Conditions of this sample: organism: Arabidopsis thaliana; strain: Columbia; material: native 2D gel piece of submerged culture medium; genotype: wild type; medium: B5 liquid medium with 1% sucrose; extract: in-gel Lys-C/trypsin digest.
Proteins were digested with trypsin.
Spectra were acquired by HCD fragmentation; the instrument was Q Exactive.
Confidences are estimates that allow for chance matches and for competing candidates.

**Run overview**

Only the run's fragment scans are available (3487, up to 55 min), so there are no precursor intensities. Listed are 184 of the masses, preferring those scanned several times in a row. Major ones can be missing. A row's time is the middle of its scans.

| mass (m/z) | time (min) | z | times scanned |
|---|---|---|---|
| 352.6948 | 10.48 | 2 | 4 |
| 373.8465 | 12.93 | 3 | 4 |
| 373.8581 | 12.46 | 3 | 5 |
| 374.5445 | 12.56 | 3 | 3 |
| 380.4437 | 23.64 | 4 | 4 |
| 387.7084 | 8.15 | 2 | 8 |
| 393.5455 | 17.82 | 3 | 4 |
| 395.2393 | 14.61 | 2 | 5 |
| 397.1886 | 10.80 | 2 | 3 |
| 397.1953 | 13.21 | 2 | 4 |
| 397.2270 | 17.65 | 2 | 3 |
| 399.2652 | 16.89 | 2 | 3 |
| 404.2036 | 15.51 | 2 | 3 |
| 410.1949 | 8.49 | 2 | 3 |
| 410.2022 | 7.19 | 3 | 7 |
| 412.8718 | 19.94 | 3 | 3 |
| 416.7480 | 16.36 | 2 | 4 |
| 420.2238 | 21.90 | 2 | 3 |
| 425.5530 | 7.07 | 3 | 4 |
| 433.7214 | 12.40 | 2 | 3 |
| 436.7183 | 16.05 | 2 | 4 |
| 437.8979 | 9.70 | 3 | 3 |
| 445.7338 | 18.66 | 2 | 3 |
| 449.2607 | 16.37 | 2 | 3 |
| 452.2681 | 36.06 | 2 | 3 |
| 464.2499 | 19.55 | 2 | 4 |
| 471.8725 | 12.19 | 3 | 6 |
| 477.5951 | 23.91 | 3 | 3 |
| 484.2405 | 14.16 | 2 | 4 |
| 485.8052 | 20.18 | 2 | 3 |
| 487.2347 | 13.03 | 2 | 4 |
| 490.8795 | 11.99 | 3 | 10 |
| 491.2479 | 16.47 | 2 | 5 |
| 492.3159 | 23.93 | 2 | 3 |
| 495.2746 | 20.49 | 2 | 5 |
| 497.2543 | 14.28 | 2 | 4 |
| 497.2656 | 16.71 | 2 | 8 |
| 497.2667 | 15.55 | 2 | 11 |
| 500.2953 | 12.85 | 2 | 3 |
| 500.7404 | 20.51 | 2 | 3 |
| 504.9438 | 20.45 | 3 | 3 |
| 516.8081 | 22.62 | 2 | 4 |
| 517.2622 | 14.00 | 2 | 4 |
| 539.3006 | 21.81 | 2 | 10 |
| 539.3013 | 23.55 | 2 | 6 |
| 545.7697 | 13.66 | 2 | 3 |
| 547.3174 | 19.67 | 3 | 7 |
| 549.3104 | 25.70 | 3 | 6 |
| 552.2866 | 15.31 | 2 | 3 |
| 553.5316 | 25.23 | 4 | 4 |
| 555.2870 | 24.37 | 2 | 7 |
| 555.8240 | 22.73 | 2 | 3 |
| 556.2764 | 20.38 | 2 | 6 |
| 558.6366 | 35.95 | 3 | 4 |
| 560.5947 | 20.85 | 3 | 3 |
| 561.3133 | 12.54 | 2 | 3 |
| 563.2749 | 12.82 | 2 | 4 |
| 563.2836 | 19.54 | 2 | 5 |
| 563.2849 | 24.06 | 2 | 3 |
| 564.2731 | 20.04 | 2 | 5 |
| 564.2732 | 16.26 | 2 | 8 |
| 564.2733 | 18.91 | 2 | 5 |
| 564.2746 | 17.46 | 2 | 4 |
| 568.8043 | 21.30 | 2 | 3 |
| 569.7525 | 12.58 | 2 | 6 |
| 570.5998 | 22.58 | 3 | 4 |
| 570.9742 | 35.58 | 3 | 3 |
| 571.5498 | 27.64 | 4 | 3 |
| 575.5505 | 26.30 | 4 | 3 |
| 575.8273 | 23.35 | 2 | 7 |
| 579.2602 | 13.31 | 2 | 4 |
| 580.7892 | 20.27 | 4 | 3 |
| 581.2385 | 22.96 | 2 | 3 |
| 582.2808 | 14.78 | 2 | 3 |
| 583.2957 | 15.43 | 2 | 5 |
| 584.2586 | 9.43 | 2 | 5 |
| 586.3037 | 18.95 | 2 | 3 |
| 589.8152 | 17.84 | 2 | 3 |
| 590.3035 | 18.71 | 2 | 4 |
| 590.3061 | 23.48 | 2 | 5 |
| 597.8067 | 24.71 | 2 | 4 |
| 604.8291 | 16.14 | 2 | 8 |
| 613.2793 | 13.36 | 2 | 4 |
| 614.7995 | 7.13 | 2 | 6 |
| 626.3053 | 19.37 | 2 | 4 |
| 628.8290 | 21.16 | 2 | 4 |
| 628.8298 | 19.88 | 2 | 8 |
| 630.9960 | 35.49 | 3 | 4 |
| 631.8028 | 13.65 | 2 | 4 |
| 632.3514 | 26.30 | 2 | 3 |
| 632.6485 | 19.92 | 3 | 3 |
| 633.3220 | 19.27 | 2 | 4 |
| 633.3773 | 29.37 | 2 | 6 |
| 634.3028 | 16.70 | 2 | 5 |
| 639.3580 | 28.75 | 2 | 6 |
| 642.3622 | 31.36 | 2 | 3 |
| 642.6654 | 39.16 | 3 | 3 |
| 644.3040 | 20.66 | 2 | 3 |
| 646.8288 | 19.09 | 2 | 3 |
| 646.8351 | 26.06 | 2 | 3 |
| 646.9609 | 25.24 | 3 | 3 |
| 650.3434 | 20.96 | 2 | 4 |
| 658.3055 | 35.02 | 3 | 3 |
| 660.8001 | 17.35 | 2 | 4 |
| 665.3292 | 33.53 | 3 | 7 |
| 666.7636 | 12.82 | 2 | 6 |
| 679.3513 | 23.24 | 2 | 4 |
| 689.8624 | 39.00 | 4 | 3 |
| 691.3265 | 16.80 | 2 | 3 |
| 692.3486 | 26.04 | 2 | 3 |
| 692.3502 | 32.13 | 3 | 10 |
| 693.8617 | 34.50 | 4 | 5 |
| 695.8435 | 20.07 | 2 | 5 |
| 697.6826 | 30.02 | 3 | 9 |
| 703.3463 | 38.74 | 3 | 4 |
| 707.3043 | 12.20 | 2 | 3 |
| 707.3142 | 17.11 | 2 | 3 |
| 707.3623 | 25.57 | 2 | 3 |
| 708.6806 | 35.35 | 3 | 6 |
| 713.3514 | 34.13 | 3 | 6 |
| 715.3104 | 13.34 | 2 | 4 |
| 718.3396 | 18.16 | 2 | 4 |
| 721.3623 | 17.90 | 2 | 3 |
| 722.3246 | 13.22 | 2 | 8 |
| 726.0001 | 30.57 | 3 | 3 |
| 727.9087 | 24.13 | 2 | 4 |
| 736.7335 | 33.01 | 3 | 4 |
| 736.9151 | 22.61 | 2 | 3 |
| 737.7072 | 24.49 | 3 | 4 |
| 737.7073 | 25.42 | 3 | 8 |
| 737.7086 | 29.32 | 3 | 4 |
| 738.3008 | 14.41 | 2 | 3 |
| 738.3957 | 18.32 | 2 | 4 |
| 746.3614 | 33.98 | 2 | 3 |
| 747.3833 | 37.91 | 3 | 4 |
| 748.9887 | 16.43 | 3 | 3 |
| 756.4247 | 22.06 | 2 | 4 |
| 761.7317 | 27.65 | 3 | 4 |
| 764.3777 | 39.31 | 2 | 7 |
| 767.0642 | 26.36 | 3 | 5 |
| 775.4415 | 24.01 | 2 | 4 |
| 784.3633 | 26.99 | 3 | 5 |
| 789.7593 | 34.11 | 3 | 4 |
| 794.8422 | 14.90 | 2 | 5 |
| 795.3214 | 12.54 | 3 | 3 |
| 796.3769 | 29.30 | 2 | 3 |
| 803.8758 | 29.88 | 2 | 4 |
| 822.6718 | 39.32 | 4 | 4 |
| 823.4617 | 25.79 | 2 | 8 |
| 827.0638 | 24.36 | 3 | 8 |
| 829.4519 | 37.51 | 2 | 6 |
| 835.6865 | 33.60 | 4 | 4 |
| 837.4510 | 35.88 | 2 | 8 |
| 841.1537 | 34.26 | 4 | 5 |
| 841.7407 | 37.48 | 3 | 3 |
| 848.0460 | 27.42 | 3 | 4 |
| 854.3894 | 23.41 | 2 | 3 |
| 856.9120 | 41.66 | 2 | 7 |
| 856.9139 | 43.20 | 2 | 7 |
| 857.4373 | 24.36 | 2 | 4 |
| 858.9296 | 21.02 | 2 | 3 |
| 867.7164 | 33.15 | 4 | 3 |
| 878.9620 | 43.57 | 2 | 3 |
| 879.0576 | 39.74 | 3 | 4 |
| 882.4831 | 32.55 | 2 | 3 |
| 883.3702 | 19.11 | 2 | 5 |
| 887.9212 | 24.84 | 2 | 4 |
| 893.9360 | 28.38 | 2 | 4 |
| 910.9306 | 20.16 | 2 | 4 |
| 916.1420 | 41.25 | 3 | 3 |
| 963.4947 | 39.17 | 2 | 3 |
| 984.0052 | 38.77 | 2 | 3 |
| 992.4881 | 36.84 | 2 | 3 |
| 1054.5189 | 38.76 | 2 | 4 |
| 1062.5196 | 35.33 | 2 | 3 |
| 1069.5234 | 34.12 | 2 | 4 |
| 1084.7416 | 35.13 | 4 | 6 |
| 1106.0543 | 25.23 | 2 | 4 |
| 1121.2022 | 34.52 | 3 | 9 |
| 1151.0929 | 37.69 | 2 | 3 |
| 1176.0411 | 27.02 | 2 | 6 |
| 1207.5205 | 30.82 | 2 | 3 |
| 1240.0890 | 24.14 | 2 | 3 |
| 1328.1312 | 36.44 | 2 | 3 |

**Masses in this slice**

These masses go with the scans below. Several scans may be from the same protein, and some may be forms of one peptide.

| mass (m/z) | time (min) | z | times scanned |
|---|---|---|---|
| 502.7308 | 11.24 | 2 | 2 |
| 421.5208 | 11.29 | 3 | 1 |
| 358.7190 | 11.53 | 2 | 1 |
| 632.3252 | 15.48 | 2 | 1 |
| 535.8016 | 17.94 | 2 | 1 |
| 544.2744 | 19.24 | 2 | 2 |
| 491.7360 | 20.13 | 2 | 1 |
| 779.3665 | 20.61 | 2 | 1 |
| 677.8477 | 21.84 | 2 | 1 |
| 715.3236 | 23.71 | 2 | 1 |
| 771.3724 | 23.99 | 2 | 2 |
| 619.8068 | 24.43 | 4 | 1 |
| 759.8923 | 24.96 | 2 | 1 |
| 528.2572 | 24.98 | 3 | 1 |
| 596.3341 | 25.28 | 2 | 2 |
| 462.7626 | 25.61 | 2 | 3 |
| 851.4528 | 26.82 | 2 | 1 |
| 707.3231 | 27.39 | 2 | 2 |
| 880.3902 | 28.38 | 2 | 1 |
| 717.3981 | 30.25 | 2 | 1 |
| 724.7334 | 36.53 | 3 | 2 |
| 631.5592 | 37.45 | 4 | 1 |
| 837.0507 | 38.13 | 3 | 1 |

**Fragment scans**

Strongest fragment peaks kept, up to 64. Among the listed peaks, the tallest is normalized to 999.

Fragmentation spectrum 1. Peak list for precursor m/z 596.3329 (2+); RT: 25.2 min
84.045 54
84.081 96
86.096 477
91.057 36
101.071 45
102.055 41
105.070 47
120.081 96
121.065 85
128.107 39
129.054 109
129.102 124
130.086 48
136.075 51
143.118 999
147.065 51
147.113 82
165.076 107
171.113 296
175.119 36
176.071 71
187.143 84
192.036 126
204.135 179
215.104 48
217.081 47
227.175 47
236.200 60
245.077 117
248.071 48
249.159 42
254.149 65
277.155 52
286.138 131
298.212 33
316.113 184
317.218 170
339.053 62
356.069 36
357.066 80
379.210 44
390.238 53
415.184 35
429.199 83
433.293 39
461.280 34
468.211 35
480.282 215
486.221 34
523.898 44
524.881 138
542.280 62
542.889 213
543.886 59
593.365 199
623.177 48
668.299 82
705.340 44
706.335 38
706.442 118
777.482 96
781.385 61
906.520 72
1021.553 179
What it could be:
- AVDEAILYLGK [99%]
Source protein: Cellulose synthase (AT9943_LOCUS21233, A0A7G2FHE6, Arabidopsis thaliana)
Interpreted peaks:
84.045 54 Imm-E-H2O
84.081 96 Imm-K-NH3
86.096 477 Imm-L/I
91.057 36 ?
101.071 45 ?
102.055 41 Imm-E
105.070 47 ?
120.081 96 ?
121.065 85 ?
128.107 39 ?
129.054 109 ?
129.102 124 y1-H2O
130.086 48 y1-NH3
136.075 51 Imm-Y
143.118 999 a2
147.065 51 ?
147.113 82 y1
165.076 107 ?
171.113 296 b2
175.119 36 ?
176.071 71 ?
187.143 84 ?
192.036 126 ?
204.135 179 y2
215.104 48 int VD
217.081 47 int DE-CO
227.175 47 int IL
236.200 60 ?
245.077 117 int DE
248.071 48 ?
249.159 42 int LY-CO
254.149 65 ?
277.155 52 int LY
286.138 131 b3
298.212 33 int AIL
316.113 184 int DEA
317.218 170 y3
339.053 62 ?
356.069 36 ?
357.066 80 ?
379.210 44 ?
390.238 53 int ILY
415.184 35 b4
429.199 83 int DEAI
433.293 39 ?
461.280 34 ?
468.211 35 b5-H2O
480.282 215 y4
486.221 34 b5
523.898 44 ?
524.881 138 ?
542.280 62 ?
542.889 213 ?
543.886 59 ?
593.365 199 y5
623.177 48 ?
668.299 82 ?
705.340 44 ?
706.335 38 ?
706.442 118 y6
777.482 96 y7
781.385 61 ?
906.520 72 y8
1021.553 179 y9

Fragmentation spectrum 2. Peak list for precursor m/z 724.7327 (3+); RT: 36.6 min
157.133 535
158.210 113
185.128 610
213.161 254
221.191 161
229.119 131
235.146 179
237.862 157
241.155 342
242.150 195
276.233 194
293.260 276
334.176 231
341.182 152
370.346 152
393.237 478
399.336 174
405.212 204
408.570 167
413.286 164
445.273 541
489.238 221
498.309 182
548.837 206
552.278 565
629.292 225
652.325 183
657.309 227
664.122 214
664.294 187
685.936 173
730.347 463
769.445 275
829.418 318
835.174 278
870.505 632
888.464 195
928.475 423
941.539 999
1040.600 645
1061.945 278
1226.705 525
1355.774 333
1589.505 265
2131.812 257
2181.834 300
What it could be:
- LAIGYVEAESVVATSLAHLTK [90%]
Source protein: Probable alpha-mannosidase At5g13980 (At5g13980, Q8LPJ3, Arabidopsis thaliana)
Interpreted peaks:
157.133 535 a2
158.210 113 ?
185.128 610 b2
213.161 254 ?
221.191 161 ?
229.119 131 ?
235.146 179 ?
237.862 157 ?
241.155 342 ?
242.150 195 int AIG
276.233 194 ?
293.260 276 ?
334.176 231 int IGY
341.182 152 ?
370.346 152 ?
393.237 478 ?
399.336 174 ?
405.212 204 int AIGY
408.570 167 ?
413.286 164 ?
445.273 541 ?
489.238 221 ?
498.309 182 y4
548.837 206 ?
552.278 565 ?
629.292 225 ?
652.325 183 ?
657.309 227 ?
664.122 214 ?
664.294 187 ?
685.936 173 ?
730.347 463 ?
769.445 275 y7
829.418 318 ?
835.174 278 ?
870.505 632 y8
888.464 195 ?
928.475 423 b9-H2O
941.539 999 y9
1040.600 645 y10
1061.945 278 ?
1226.705 525 y12
1355.774 333 y13
1589.505 265 ?
2131.812 257 ?
2181.834 300 ?

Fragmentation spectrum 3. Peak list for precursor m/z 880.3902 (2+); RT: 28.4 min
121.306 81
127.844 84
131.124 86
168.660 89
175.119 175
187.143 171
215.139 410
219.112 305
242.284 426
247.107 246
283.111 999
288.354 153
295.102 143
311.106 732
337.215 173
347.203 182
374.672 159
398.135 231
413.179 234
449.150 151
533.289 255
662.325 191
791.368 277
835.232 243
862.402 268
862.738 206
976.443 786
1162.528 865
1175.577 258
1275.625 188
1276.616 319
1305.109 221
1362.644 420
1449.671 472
What it could be:
- M[Oxidation]YSSLWNAEEWATR [99%]
Source protein: Probable xyloglucan endotransglucosylase/hydrolase protein 23 (XTH23, Q38910, Arabidopsis thaliana)
Interpreted peaks:
121.306 81 ?
127.844 84 ?
131.124 86 ?
168.660 89 ?
175.119 175 y1
187.143 171 ?
215.139 410 ?
219.112 305 ?
242.284 426 ?
247.107 246 b2-CH4SO
283.111 999 a2
288.354 153 ?
295.102 143 ?
311.106 732 b2
337.215 173 ?
347.203 182 y3
374.672 159 ?
398.135 231 b3
413.179 234 ?
449.150 151 ?
533.289 255 ?
662.325 191 y5
791.368 277 y6
835.232 243 ?
862.402 268 y7
862.738 206 ?
976.443 786 y8
1162.528 865 y9
1175.577 258 ?
1275.625 188 ?
1276.616 319 ?
1305.109 221 ?
1362.644 420 y11
1449.671 472 y12

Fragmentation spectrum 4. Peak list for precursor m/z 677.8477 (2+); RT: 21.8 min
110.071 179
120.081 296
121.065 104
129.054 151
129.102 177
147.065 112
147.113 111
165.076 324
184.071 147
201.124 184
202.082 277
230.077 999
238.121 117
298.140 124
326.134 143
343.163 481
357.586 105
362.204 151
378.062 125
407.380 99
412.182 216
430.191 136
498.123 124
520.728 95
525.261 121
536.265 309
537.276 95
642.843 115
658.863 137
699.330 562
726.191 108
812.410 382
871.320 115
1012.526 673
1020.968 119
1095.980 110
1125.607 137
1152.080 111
What it could be:
- NDISLLYSSGASK [99%]
Source protein: Inactive GDSL esterase/lipase-like protein 23 (GLL23, Q8W4H8, Arabidopsis thaliana)
Interpreted peaks:
110.071 179 ?
120.081 296 ?
121.065 104 ?
129.054 151 ?
129.102 177 y1-H2O
147.065 112 ?
147.113 111 y1
165.076 324 ?
184.071 147 ?
201.124 184 int IS
202.082 277 a2
230.077 999 b2
238.121 117 ?
298.140 124 ?
326.134 143 b3-NH3
343.163 481 b3
357.586 105 ?
362.204 151 y4
378.062 125 ?
407.380 99 ?
412.182 216 b4-H2O
430.191 136 b4
498.123 124 ?
520.728 95 ?
525.261 121 b5-H2O
536.265 309 y6
537.276 95 ?
642.843 115 ?
658.863 137 ?
699.330 562 y7
726.191 108 ?
812.410 382 y8
871.320 115 ?
1012.526 673 y10
1020.968 119 ?
1095.980 110 ?
1125.607 137 y11
1152.080 111 ?

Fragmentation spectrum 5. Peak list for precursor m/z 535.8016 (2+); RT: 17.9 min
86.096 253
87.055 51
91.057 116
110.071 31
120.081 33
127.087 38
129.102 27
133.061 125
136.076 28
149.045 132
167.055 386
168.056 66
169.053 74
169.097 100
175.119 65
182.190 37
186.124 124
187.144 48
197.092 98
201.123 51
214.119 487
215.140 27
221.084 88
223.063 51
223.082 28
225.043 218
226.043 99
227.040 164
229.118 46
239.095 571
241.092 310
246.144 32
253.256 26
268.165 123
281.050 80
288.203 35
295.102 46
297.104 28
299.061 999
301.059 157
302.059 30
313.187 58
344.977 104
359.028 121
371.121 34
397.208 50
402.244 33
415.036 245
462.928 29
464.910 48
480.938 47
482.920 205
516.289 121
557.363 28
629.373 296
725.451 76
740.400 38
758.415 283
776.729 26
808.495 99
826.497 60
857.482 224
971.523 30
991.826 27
What it could be:
- VNVELNNIR [99%]
Source protein: Cellulose synthase (AT9943_LOCUS21233, A0A7G2FHE6, Arabidopsis thaliana)
Interpreted peaks:
86.096 253 Imm-L/I
87.055 51 Imm-N
91.057 116 ?
110.071 31 ?
120.081 33 ?
127.087 38 ?
129.102 27 ?
133.061 125 ?
136.076 28 ?
149.045 132 ?
167.055 386 ?
168.056 66 ?
169.053 74 ?
169.097 100 ?
175.119 65 y1
182.190 37 ?
186.124 124 a2
187.144 48 ?
197.092 98 b2-NH3
201.123 51 ?
214.119 487 b2
215.140 27 ?
221.084 88 ?
223.063 51 ?
223.082 28 ?
225.043 218 ?
226.043 99 ?
227.040 164 ?
229.118 46 ?
239.095 571 ?
241.092 310 ?
246.144 32 ?
253.256 26 ?
268.165 123 ?
281.050 80 ?
288.203 35 y2
295.102 46 ?
297.104 28 ?
299.061 999 ?
301.059 157 ?
302.059 30 ?
313.187 58 b3
344.977 104 ?
359.028 121 ?
371.121 34 ?
397.208 50 ?
402.244 33 y3
415.036 245 ?
462.928 29 ?
464.910 48 ?
480.938 47 ?
482.920 205 ?
516.289 121 y4
557.363 28 ?
629.373 296 y5
725.451 76 ?
740.400 38 y6-H2O
758.415 283 y6
776.729 26 ?
808.495 99 ?
826.497 60 ?
857.482 224 y7
971.523 30 y8
991.826 27 ?

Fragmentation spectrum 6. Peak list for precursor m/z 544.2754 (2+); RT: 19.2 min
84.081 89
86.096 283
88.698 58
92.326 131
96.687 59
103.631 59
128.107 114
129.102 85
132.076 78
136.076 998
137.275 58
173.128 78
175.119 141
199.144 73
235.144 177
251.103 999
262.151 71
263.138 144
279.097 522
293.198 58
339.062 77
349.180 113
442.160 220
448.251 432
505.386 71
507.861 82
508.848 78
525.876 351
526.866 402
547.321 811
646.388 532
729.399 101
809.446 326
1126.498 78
What it could be:
- DYYVVVSSR [99%]
Source protein: hypothetical protein (AXX17_At1g70610, A0A178WJJ9, Arabidopsis thaliana)
Interpreted peaks:
84.081 89 ?
86.096 283 ?
88.698 58 ?
92.326 131 ?
96.687 59 ?
103.631 59 ?
128.107 114 ?
129.102 85 ?
132.076 78 ?
136.076 998 Imm-Y
137.275 58 ?
173.128 78 ?
175.119 141 y1
199.144 73 int VV
235.144 177 int YV-CO
251.103 999 a2
262.151 71 y2
263.138 144 int YV
279.097 522 b2
293.198 58 ?
339.062 77 ?
349.180 113 y3
442.160 220 b3
448.251 432 y4
505.386 71 ?
507.861 82 ?
508.848 78 ?
525.876 351 ?
526.866 402 ?
547.321 811 y5
646.388 532 y6
729.399 101 ?
809.446 326 y7
1126.498 78 ?

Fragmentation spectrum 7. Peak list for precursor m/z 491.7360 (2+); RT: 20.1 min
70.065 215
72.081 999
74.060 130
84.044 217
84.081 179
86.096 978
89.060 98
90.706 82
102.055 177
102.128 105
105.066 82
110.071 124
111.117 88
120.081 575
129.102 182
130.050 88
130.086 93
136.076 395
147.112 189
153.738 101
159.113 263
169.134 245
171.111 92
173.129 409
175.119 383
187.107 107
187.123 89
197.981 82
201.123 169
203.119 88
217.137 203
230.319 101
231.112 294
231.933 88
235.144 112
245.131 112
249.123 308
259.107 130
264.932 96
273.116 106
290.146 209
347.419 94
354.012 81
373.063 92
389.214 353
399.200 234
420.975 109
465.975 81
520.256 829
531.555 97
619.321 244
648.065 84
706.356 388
What it could be:
- EFSVMVDR [99%]
Source protein: Probable alpha-mannosidase At5g13980 (At5g13980, Q8LPJ3, Arabidopsis thaliana)
Interpreted peaks:
70.065 215 ?
72.081 999 Imm-V
74.060 130 ?
84.044 217 Imm-E-H2O
84.081 179 ?
86.096 978 ?
89.060 98 ?
90.706 82 ?
102.055 177 a1
102.128 105 ?
105.066 82 ?
110.071 124 ?
111.117 88 ?
120.081 575 Imm-F
129.102 182 ?
130.050 88 ?
130.086 93 ?
136.076 395 ?
147.112 189 ?
153.738 101 ?
159.113 263 int SV-CO
169.134 245 ?
171.111 92 ?
173.129 409 ?
175.119 383 y1
187.107 107 int SV
187.123 89 ?
197.981 82 ?
201.123 169 ?
203.119 88 ?
217.137 203 ?
230.319 101 ?
231.112 294 ?
231.933 88 ?
235.144 112 ?
245.131 112 ?
249.123 308 a2
259.107 130 b2-H2O
264.932 96 ?
273.116 106 y2-NH3
290.146 209 y2
347.419 94 ?
354.012 81 ?
373.063 92 ?
389.214 353 y3
399.200 234 ?
420.975 109 ?
465.975 81 ?
520.256 829 y4
531.555 97 ?
619.321 244 y5
648.065 84 ?
706.356 388 y6

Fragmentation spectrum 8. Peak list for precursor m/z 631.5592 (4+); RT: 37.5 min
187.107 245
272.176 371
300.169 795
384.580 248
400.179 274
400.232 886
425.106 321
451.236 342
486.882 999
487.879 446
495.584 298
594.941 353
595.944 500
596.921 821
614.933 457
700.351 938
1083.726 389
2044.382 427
What it could be:
- LWFDPTSDFHTYSILWNPQR [60%]
- another sequence or form [40%]
Source protein: Probable xyloglucan endotransglucosylase/hydrolase protein 23 (XTH23, Q38910, Arabidopsis thaliana), if the peptide is right
Interpreted peaks:
187.107 245 ?
272.176 371 a2
300.169 795 b2
384.580 248 ?
400.179 274 ?
400.232 886 y3
425.106 321 ?
451.236 342 ?
486.882 999 ?
487.879 446 ?
495.584 298 ?
594.941 353 ?
595.944 500 ?
596.921 821 ?
614.933 457 ?
700.351 938 y5
1083.726 389 ?
2044.382 427 ?

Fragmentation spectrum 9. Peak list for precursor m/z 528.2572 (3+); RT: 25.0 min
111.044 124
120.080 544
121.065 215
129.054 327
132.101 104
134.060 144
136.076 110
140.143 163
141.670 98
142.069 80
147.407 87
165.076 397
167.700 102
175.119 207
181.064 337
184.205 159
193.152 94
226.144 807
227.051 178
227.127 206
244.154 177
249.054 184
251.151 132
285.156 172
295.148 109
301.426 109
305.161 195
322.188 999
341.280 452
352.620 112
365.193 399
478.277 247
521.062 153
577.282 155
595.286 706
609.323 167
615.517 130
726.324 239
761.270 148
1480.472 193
What it could be:
- INHIMFTMGTDFR [99%]
Source protein: Probable alpha-mannosidase At5g13980 (At5g13980, Q8LPJ3, Arabidopsis thaliana)
Interpreted peaks:
111.044 124 ?
120.080 544 Imm-F
121.065 215 ?
129.054 327 ?
132.101 104 ?
134.060 144 ?
136.076 110 ?
140.143 163 ?
141.670 98 ?
142.069 80 ?
147.407 87 ?
165.076 397 ?
167.700 102 ?
175.119 207 y1
181.064 337 ?
184.205 159 ?
193.152 94 ?
226.144 807 ?
227.051 178 ?
227.127 206 ?
244.154 177 ?
249.054 184 ?
251.151 132 ?
285.156 172 ?
295.148 109 ?
301.426 109 ?
305.161 195 b5²⁺
322.188 999 y2
341.280 452 ?
352.620 112 ?
365.193 399 b3
478.277 247 b4
521.062 153 ?
577.282 155 ?
595.286 706 y5
609.323 167 b5
615.517 130 ?
726.324 239 y6
761.270 148 ?
1480.472 193 ?

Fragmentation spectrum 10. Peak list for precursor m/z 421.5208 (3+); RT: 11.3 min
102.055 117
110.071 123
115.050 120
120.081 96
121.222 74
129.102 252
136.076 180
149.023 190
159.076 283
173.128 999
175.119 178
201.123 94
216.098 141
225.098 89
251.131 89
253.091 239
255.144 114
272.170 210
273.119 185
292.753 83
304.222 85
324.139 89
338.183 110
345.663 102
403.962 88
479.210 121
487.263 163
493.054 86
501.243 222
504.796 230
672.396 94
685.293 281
What it could be: unknown

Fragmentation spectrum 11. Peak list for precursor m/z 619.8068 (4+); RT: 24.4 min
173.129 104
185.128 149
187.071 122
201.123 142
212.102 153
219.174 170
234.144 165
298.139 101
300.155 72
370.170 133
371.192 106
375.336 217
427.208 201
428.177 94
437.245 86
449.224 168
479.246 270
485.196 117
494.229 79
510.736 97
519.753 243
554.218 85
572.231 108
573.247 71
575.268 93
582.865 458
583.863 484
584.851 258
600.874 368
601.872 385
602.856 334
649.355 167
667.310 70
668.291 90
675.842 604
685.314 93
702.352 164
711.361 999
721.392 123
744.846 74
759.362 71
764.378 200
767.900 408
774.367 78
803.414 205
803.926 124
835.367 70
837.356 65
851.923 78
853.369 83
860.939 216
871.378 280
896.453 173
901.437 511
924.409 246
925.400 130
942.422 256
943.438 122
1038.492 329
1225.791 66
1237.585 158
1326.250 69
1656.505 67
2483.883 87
What it could be:
- GPNTDSLADALAIAQHHDAVSGTSK [99%]
Source protein: Probable alpha-mannosidase At5g13980 (At5g13980, Q8LPJ3, Arabidopsis thaliana)
Interpreted peaks:
173.129 104 int SL-CO
185.128 149 int LA
187.071 122 int AD
201.123 142 int SL
212.102 153 int PN
219.174 170 ?
234.144 165 y2
298.139 101 ?
300.155 72 int LAD
370.170 133 b4
371.192 106 int LADA
375.336 217 ?
427.208 201 ?
428.177 94 int PNTD
437.245 86 ?
449.224 168 ?
479.246 270 y5
485.196 117 b5
494.229 79 ?
510.736 97 ?
519.753 243 y10²⁺
554.218 85 b6-H2O
572.231 108 b6
573.247 71 ?
575.268 93 y11-NH3²⁺
582.865 458 ?
583.863 484 ?
584.851 258 ?
600.874 368 ?
601.872 385 ?
602.856 334 ?
649.355 167 y7
667.310 70 b7-H2O
668.291 90 b7-NH3
675.842 604 y13²⁺
685.314 93 b7
702.352 164 y14-H2O²⁺
711.361 999 y14²⁺
721.392 123 ?
744.846 74 ?
759.362 71 ?
764.378 200 y8
767.900 408 y15²⁺
774.367 78 ?
803.414 205 y16²⁺
803.926 124 ?
835.367 70 ?
837.356 65 ?
851.923 78 y17-H2O²⁺
853.369 83 b9-H2O
860.939 216 y17²⁺
871.378 280 b9
896.453 173 y18²⁺
901.437 511 y9
924.409 246 b10-H2O
925.400 130 b10-NH3
942.422 256 b10
943.438 122 ?
1038.492 329 y10
1225.791 66 ?
1237.585 158 y12
1326.250 69 ?
1656.505 67 ?
2483.883 87 ?

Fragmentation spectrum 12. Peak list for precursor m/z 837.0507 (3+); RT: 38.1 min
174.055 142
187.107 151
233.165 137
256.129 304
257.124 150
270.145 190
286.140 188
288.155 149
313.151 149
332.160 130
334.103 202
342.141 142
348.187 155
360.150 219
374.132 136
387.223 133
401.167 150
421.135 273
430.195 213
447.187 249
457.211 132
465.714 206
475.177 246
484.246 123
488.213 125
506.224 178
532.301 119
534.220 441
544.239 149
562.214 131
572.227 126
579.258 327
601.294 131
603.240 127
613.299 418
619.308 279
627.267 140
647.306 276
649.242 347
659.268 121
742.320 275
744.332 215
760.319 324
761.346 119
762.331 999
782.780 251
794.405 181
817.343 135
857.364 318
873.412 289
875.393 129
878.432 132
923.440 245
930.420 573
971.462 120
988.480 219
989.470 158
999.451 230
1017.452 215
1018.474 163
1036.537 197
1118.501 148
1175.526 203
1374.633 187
What it could be: unidentified

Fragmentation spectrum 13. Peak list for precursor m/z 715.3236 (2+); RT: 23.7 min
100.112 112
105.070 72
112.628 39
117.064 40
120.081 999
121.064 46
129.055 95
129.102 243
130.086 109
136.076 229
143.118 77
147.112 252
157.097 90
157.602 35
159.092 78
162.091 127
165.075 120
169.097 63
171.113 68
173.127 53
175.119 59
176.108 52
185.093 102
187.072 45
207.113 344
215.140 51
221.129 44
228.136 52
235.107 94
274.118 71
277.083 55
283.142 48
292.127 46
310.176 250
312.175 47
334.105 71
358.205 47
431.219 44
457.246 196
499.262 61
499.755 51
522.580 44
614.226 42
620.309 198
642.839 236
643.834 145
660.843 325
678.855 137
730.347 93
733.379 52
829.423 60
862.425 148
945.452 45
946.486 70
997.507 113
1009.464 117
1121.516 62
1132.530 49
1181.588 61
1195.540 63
What it could be:
- FSGEM[Oxidation]EIYFYK [99%]
Source protein: Kunitz trypsin inhibitor 7 (KTI7, Q9M8Y9, Arabidopsis thaliana)
Interpreted peaks:
100.112 112 ?
105.070 72 ?
112.628 39 ?
117.064 40 ?
120.081 999 Imm-F
121.064 46 ?
129.055 95 ?
129.102 243 y1-H2O
130.086 109 y1-NH3
136.076 229 Imm-Y
143.118 77 ?
147.112 252 y1
157.097 90 ?
157.602 35 ?
159.092 78 ?
162.091 127 ?
165.075 120 ?
169.097 63 ?
171.113 68 ?
173.127 53 ?
175.119 59 ?
176.108 52 ?
185.093 102 ?
187.072 45 int GE
207.113 344 a2
215.140 51 ?
221.129 44 ?
228.136 52 ?
235.107 94 b2
274.118 71 b3-H2O
277.083 55 int EM[Oxidation]
283.142 48 ?
292.127 46 b3
310.176 250 y2
312.175 47 ?
334.105 71 int GEM[Oxidation]
358.205 47 ?
431.219 44 ?
457.246 196 y3
499.262 61 ?
499.755 51 ?
522.580 44 ?
614.226 42 ?
620.309 198 y4
642.839 236 ?
643.834 145 ?
660.843 325 ?
678.855 137 ?
730.347 93 ?
733.379 52 y5
829.423 60 ?
862.425 148 y6
945.452 45 ?
946.486 70 ?
997.507 113 ?
1009.464 117 y7
1121.516 62 ?
1132.530 49 ?
1181.588 61 ?
1195.540 63 y9

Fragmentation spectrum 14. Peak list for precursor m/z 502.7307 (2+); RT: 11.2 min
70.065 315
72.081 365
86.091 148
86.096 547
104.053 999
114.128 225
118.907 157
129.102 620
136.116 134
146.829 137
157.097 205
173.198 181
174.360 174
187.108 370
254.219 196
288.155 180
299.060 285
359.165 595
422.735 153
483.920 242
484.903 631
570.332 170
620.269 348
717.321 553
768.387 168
What it could be:
- GVMPPEC[Carbamidomethyl]SK [90%]
Source protein: Probable xyloglucan endotransglucosylase/hydrolase protein 26 (XTH26, Q9SVV2, Arabidopsis thaliana)
Interpreted peaks:
70.065 315 Imm-P
72.081 365 Imm-V
86.091 148 ?
86.096 547 ?
104.053 999 Imm-M
114.128 225 ?
118.907 157 ?
129.102 620 a2
136.116 134 ?
146.829 137 ?
157.097 205 b2
173.198 181 ?
174.360 174 ?
187.108 370 ?
254.219 196 ?
288.155 180 ?
299.060 285 ?
359.165 595 y6²⁺
422.735 153 ?
483.920 242 ?
484.903 631 ?
570.332 170 ?
620.269 348 y5
717.321 553 y6
768.387 168 ?

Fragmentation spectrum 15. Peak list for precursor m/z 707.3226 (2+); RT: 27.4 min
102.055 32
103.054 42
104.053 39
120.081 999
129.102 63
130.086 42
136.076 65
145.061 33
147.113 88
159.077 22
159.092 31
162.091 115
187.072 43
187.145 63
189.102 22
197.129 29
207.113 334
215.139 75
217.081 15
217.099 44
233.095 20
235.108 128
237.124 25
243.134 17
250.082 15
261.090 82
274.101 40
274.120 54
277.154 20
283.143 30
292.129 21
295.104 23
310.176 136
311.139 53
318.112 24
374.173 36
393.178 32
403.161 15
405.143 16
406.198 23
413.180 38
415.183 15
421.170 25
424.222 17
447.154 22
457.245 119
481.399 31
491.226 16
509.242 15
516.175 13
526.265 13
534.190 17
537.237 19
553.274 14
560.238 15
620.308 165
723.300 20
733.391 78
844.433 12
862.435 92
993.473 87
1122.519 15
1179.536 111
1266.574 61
Compared with scan 13, the neutral mass is about 16.00 Da lighter. The peaks in common include scan 13's b2, b3, y1, y2, y3, y4, y5 and y6. Shifted by that mass: that scan's y7 to 993.473, y9 to 1179.536.
What it could be:
- FSGEMEIYFYK [99%]
Source protein: Kunitz trypsin inhibitor 7 (KTI7, Q9M8Y9, Arabidopsis thaliana)
Interpreted peaks:
102.055 32 Imm-E
103.054 42 ?
104.053 39 Imm-M
120.081 999 Imm-F
129.102 63 y1-H2O
130.086 42 y1-NH3
136.076 65 Imm-Y
145.061 33 int SG
147.113 88 y1
159.077 22 int GE-CO
159.092 31 ?
162.091 115 ?
187.072 43 int GE
187.145 63 ?
189.102 22 ?
197.129 29 ?
207.113 334 a2
215.139 75 int EI-CO
217.081 15 ?
217.099 44 b2-H2O
233.095 20 int EM-CO
235.108 128 b2
237.124 25 ?
243.134 17 int EI
250.082 15 ?
261.090 82 int EM
274.101 40 int SGE
274.120 54 b3-H2O
277.154 20 int IY
283.143 30 int YF-CO
292.129 21 b3
295.104 23 ?
310.176 136 y2
311.139 53 int YF
318.112 24 int GEM
374.173 36 int MEI
393.178 32 a4
403.161 15 b4-H2O
405.143 16 int SGEM
406.198 23 int EIY
413.180 38 ?
415.183 15 ?
421.170 25 b4
424.222 17 int IYF
447.154 22 int GEME
457.245 119 y3
481.399 31 ?
491.226 16 ?
509.242 15 ?
516.175 13 ?
526.265 13 ?
534.190 17 ?
537.237 19 int MEIY
553.274 14 ?
560.238 15 ?
620.308 165 y4
723.300 20 ?
733.391 78 y5
844.433 12 ?
862.435 92 y6
993.473 87 y7
1122.519 15 y8
1179.536 111 y9
1266.574 61 y10

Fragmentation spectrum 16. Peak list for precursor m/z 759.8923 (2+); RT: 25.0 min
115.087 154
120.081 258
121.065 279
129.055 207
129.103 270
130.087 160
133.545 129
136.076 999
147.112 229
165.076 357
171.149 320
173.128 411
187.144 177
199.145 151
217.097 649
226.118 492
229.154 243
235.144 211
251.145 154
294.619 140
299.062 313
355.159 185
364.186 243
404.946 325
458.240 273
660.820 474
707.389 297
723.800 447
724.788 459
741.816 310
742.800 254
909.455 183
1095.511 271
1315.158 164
What it could be:
- VVPQEC[Carbamidomethyl]VWFVQK [75%]
- another sequence or form [25%]
Source protein: Cellulose synthase (AT9943_LOCUS21233, A0A7G2FHE6, Arabidopsis thaliana), if the peptide is right
Interpreted peaks:
115.087 154 ?
120.081 258 Imm-F
121.065 279 ?
129.055 207 ?
129.103 270 y1-H2O
130.087 160 y1-NH3
133.545 129 ?
136.076 999 ?
147.112 229 y1
165.076 357 ?
171.149 320 a2
173.128 411 ?
187.144 177 ?
199.145 151 b2
217.097 649 ?
226.118 492 ?
229.154 243 ?
235.144 211 ?
251.145 154 ?
294.619 140 ?
299.062 313 ?
355.159 185 int PQE
364.186 243 ?
404.946 325 ?
458.240 273 ?
660.820 474 y10²⁺
707.389 297 y5
723.800 447 ?
724.788 459 ?
741.816 310 ?
742.800 254 ?
909.455 183 ?
1095.511 271 y8
1315.158 164 ?

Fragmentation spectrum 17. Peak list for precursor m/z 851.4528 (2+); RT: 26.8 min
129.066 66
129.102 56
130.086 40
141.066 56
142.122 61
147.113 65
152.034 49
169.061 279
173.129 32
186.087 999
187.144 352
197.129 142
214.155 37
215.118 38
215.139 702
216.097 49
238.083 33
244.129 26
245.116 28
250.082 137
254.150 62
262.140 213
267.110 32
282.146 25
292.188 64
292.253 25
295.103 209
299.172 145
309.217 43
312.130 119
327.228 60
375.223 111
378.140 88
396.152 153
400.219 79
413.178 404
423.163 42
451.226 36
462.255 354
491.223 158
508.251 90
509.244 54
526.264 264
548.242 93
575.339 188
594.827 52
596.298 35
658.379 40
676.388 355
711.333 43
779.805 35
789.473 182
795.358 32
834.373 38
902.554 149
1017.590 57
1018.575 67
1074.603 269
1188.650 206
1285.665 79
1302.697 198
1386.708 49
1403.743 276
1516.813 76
What it could be:
- GQITNNGDLLTLSLDK [99%]
Source protein: Probable xyloglucan endotransglucosylase/hydrolase protein 23 (XTH23, Q38910, Arabidopsis thaliana)
Interpreted peaks:
129.066 66 ?
129.102 56 y1-H2O
130.086 40 y1-NH3
141.066 56 ?
142.122 61 ?
147.113 65 y1
152.034 49 ?
169.061 279 b2-NH3
173.129 32 ?
186.087 999 b2
187.144 352 int IT-CO
197.129 142 int IT-H2O
214.155 37 ?
215.118 38 ?
215.139 702 int IT
216.097 49 int TN
238.083 33 ?
244.129 26 y2-H2O
245.116 28 y2-NH3
250.082 137 ?
254.150 62 ?
262.140 213 y2
267.110 32 ?
282.146 25 b3-NH3
292.188 64 ?
292.253 25 ?
295.103 209 ?
299.172 145 b3
309.217 43 ?
312.130 119 ?
327.228 60 ?
375.223 111 y3
378.140 88 ?
396.152 153 ?
400.219 79 b4
413.178 404 ?
423.163 42 ?
451.226 36 ?
462.255 354 y4
491.223 158 ?
508.251 90 ?
509.244 54 ?
526.264 264 ?
548.242 93 ?
575.339 188 y5
594.827 52 y11²⁺
596.298 35 ?
658.379 40 y6-H2O
676.388 355 y6
711.333 43 ?
779.805 35 ?
789.473 182 y7
795.358 32 ?
834.373 38 ?
902.554 149 y8
1017.590 57 y9
1018.575 67 ?
1074.603 269 y10
1188.650 206 y11
1285.665 79 y12-NH3
1302.697 198 y12
1386.708 49 y13-NH3
1403.743 276 y13
1516.813 76 y14

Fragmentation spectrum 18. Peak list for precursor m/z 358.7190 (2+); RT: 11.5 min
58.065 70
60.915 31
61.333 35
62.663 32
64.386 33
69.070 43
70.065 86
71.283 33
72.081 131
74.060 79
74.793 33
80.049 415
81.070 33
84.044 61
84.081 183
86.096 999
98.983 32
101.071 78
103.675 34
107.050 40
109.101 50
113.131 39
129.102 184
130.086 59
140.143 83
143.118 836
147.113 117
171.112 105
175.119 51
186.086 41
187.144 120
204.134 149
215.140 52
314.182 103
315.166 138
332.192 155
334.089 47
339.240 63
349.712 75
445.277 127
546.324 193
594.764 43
What it could be:
- GLTIQGK [98%]
Source protein: Probable alpha-mannosidase At5g13980 (At5g13980, Q8LPJ3, Arabidopsis thaliana) (or a close relative)
Interpreted peaks:
58.065 70 ?
60.915 31 ?
61.333 35 ?
62.663 32 ?
64.386 33 ?
69.070 43 ?
70.065 86 ?
71.283 33 ?
72.081 131 ?
74.060 79 Imm-T
74.793 33 ?
80.049 415 ?
81.070 33 ?
84.044 61 Imm-Q-NH3
84.081 183 Imm-K-NH3
86.096 999 Imm-L/I
98.983 32 ?
101.071 78 Imm-Q
103.675 34 ?
107.050 40 ?
109.101 50 ?
113.131 39 ?
129.102 184 y1-H2O
130.086 59 y1-NH3
140.143 83 ?
143.118 836 a2
147.113 117 y1
171.112 105 b2
175.119 51 ?
186.086 41 int QG
187.144 120 int LT-CO
204.134 149 y2
215.140 52 int LT
314.182 103 y3-H2O
315.166 138 y3-NH3
332.192 155 y3
334.089 47 ?
339.240 63 ?
349.712 75 parent-H2O²⁺
445.277 127 y4
546.324 193 y5
594.764 43 ?

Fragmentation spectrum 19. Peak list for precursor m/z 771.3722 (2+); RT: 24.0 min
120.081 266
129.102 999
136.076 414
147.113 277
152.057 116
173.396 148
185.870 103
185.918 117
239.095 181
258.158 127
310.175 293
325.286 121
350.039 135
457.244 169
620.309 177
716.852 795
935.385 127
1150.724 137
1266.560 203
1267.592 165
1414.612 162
Relative to scan 15, this peptide measures about 128.10 Da heavier. Shared peaks include that scan's y1, y2, y3, y4 and y10.
What it could be:
- KFSGEMEIYFYK [90%]
Source protein: Kunitz trypsin inhibitor 7 (KTI7, Q9M8Y9, Arabidopsis thaliana)
Interpreted peaks:
120.081 266 Imm-F
129.102 999 y1-H2O
136.076 414 Imm-Y
147.113 277 y1
152.057 116 ?
173.396 148 ?
185.870 103 ?
185.918 117 ?
239.095 181 ?
258.158 127 b2-H2O
310.175 293 y2
325.286 121 ?
350.039 135 ?
457.244 169 y3
620.309 177 y4
716.852 795 ?
935.385 127 ?
1150.724 137 ?
1266.560 203 y10
1267.592 165 ?
1414.612 162 ?

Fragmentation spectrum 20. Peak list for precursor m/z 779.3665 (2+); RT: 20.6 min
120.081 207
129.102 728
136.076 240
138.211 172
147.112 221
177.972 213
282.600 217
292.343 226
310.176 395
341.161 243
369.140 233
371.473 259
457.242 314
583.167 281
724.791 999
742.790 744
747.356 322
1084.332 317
Compared with scan 19, the neutral mass is about 15.99 Da heavier. Shared peaks include that scan's y1, y2 and y3.
What it could be:
- KFSGEM[Oxidation]EIYFYK [90%]
Source protein: Kunitz trypsin inhibitor 7 (KTI7, Q9M8Y9, Arabidopsis thaliana)
Interpreted peaks:
120.081 207 Imm-F
129.102 728 y1-H2O
136.076 240 Imm-Y
138.211 172 ?
147.112 221 y1
177.972 213 ?
282.600 217 ?
292.343 226 ?
310.176 395 y2
341.161 243 ?
369.140 233 ?
371.473 259 ?
457.242 314 y3
583.167 281 ?
724.791 999 ?
742.790 744 ?
747.356 322 ?
1084.332 317 ?

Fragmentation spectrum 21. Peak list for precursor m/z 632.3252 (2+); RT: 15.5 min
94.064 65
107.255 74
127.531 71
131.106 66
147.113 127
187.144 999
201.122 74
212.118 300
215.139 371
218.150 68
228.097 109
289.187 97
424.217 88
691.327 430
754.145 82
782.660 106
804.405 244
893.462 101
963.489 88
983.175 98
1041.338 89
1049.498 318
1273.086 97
What it could be:
- TLSSALGSEEAAK [99%]
Source protein: Inhibitor I9 domain-containing protein (Q8LAP0, Arabidopsis thaliana)
Interpreted peaks:
94.064 65 ?
107.255 74 ?
127.531 71 ?
131.106 66 ?
147.113 127 y1
187.144 999 a2
201.122 74 y2-NH3
212.118 300 ?
215.139 371 b2
218.150 68 y2
228.097 109 ?
289.187 97 y3
424.217 88 ?
691.327 430 y7
754.145 82 ?
782.660 106 ?
804.405 244 y8
893.462 101 ?
963.489 88 ?
983.175 98 ?
1041.338 89 ?
1049.498 318 y11
1273.086 97 ?

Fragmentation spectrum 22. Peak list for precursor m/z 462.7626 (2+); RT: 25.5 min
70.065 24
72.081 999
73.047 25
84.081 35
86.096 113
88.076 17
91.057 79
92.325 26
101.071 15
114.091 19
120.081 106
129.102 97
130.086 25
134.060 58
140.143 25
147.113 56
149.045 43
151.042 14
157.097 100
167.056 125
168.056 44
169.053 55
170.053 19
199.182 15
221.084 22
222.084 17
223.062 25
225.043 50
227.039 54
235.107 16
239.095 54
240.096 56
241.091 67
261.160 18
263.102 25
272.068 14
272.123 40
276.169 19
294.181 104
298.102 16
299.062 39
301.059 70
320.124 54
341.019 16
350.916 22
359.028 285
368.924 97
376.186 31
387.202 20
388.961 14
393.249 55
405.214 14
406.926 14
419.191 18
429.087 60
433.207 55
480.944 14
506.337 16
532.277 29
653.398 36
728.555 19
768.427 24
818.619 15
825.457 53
What it could be:
- VGDFIVFK [99%]
Source protein: Early nodulin-like protein 15 (ENODL15, Q9SZ51, Arabidopsis thaliana)
Interpreted peaks:
70.065 24 ?
72.081 999 Imm-V
73.047 25 ?
84.081 35 Imm-K-NH3
86.096 113 Imm-L/I
88.076 17 ?
91.057 79 ?
92.325 26 ?
101.071 15 ?
114.091 19 ?
120.081 106 Imm-F
129.102 97 a2
130.086 25 y1-NH3
134.060 58 ?
140.143 25 ?
147.113 56 y1
149.045 43 ?
151.042 14 ?
157.097 100 b2
167.056 125 ?
168.056 44 ?
169.053 55 ?
170.053 19 ?
199.182 15 ?
221.084 22 ?
222.084 17 ?
223.062 25 ?
225.043 50 ?
227.039 54 ?
235.107 16 int DF-CO
239.095 54 ?
240.096 56 ?
241.091 67 ?
261.160 18 int FI
263.102 25 int DF
272.068 14 ?
272.123 40 b3
276.169 19 y2-H2O
294.181 104 y2
298.102 16 ?
299.062 39 ?
301.059 70 ?
320.124 54 int GDF
341.019 16 ?
350.916 22 ?
359.028 285 ?
368.924 97 ?
376.186 31 int DFI
387.202 20 ?
388.961 14 ?
393.249 55 y3
405.214 14 ?
406.926 14 ?
419.191 18 b4
429.087 60 ?
433.207 55 int GDFI
480.944 14 ?
506.337 16 y4
532.277 29 b5
653.398 36 y5
728.555 19 ?
768.427 24 y6
818.619 15 ?
825.457 53 y7

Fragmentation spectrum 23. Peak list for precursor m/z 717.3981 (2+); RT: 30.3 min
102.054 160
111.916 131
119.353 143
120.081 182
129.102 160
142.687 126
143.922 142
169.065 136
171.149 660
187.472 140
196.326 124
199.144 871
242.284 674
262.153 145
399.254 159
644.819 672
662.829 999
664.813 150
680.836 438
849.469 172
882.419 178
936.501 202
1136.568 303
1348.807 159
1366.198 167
What it could be:
- VVVAESLDDIVFK [90%]
Source protein: Protein disulfide isomerase-like 1-2 (PDIL1-2, Q9SRG3, Arabidopsis thaliana)
Interpreted peaks:
102.054 160 Imm-E
111.916 131 ?
119.353 143 ?
120.081 182 Imm-F
129.102 160 y1-H2O
142.687 126 ?
143.922 142 ?
169.065 136 ?
171.149 660 a2
187.472 140 ?
196.326 124 ?
199.144 871 b2
242.284 674 ?
262.153 145 ?
399.254 159 ?
644.819 672 ?
662.829 999 ?
664.813 150 ?
680.836 438 ?
849.469 172 y7
882.419 178 ?
936.501 202 y8
1136.568 303 y10
1348.807 159 ?
1366.198 167 ?

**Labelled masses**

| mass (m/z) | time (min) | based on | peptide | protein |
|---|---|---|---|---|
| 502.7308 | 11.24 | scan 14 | GVMPPEC[Carbamidomethyl]SK | XTH26 |
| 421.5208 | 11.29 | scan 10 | not assigned | - |
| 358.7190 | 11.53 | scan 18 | GLTIQGK | At5g13980 (or a close relative) |
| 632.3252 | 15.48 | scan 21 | TLSSALGSEEAAK | Inhibitor I9 domain-containing protein (Q8LAP0) |
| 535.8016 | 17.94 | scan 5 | VNVELNNIR | Cellulose synthase (A0A7G2FHE6) |
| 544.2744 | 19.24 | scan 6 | DYYVVVSSR | hypothetical protein (A0A178WJJ9) |
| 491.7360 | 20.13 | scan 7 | EFSVMVDR | At5g13980 |
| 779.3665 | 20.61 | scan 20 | KFSGEM[Oxidation]EIYFYK | KTI7 |
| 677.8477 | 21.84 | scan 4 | NDISLLYSSGASK | GLL23 |
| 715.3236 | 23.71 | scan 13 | FSGEM[Oxidation]EIYFYK | KTI7 |
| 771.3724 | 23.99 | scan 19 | KFSGEMEIYFYK | KTI7 |
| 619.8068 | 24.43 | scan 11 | GPNTDSLADALAIAQHHDAVSGTSK | At5g13980 |
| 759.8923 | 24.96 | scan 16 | VVPQEC[Carbamidomethyl]VWFVQK (uncertain) | Cellulose synthase (A0A7G2FHE6), if the peptide is right |
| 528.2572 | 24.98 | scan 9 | INHIMFTMGTDFR | At5g13980 |
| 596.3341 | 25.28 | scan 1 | AVDEAILYLGK | Cellulose synthase (A0A7G2FHE6) |
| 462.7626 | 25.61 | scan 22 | VGDFIVFK | ENODL15 |
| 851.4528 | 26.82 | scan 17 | GQITNNGDLLTLSLDK | XTH23 |
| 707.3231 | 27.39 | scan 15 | FSGEMEIYFYK | KTI7 |
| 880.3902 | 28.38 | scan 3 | M[Oxidation]YSSLWNAEEWATR | XTH23 |
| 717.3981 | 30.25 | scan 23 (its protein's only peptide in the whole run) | VVVAESLDDIVFK | PDIL1-2 (rests on one peptide) |
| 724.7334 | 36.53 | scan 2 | LAIGYVEAESVVATSLAHLTK | At5g13980 |
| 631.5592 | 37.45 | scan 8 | LWFDPTSDFHTYSILWNPQR (uncertain) | XTH23, if the peptide is right |
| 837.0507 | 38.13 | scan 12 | not assigned | - |

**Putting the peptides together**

- Scans 1 and 5: 2 peptides of Cellulose synthase (AT9943_LOCUS21233, A0A7G2FHE6, Arabidopsis thaliana). These scans cover residues 61-69 and 98-108 of its 1409 residues. Scan 16 may belong here too.
- Scans 2, 7, 9, 11 and 18: 5 peptides of Probable alpha-mannosidase At5g13980 (At5g13980, Q8LPJ3, Arabidopsis thaliana). These scans cover residues 282-294, 394-418, 429-449, 783-790 and 834-840 of its 1024 residues. 1 of the peptides could also come from a close relative.
- Scans 3 and 17: 2 peptides of Probable xyloglucan endotransglucosylase/hydrolase protein 23 (XTH23, Q38910, Arabidopsis thaliana). These scans cover residues 39-54 and 184-197 of its 286 residues. Scan 8 may belong here too.
- Scans 13, 15, 19 and 20: 2 peptides of Kunitz trypsin inhibitor 7 (KTI7, Q9M8Y9, Arabidopsis thaliana). These scans cover residues 186-197 of its 202 residues.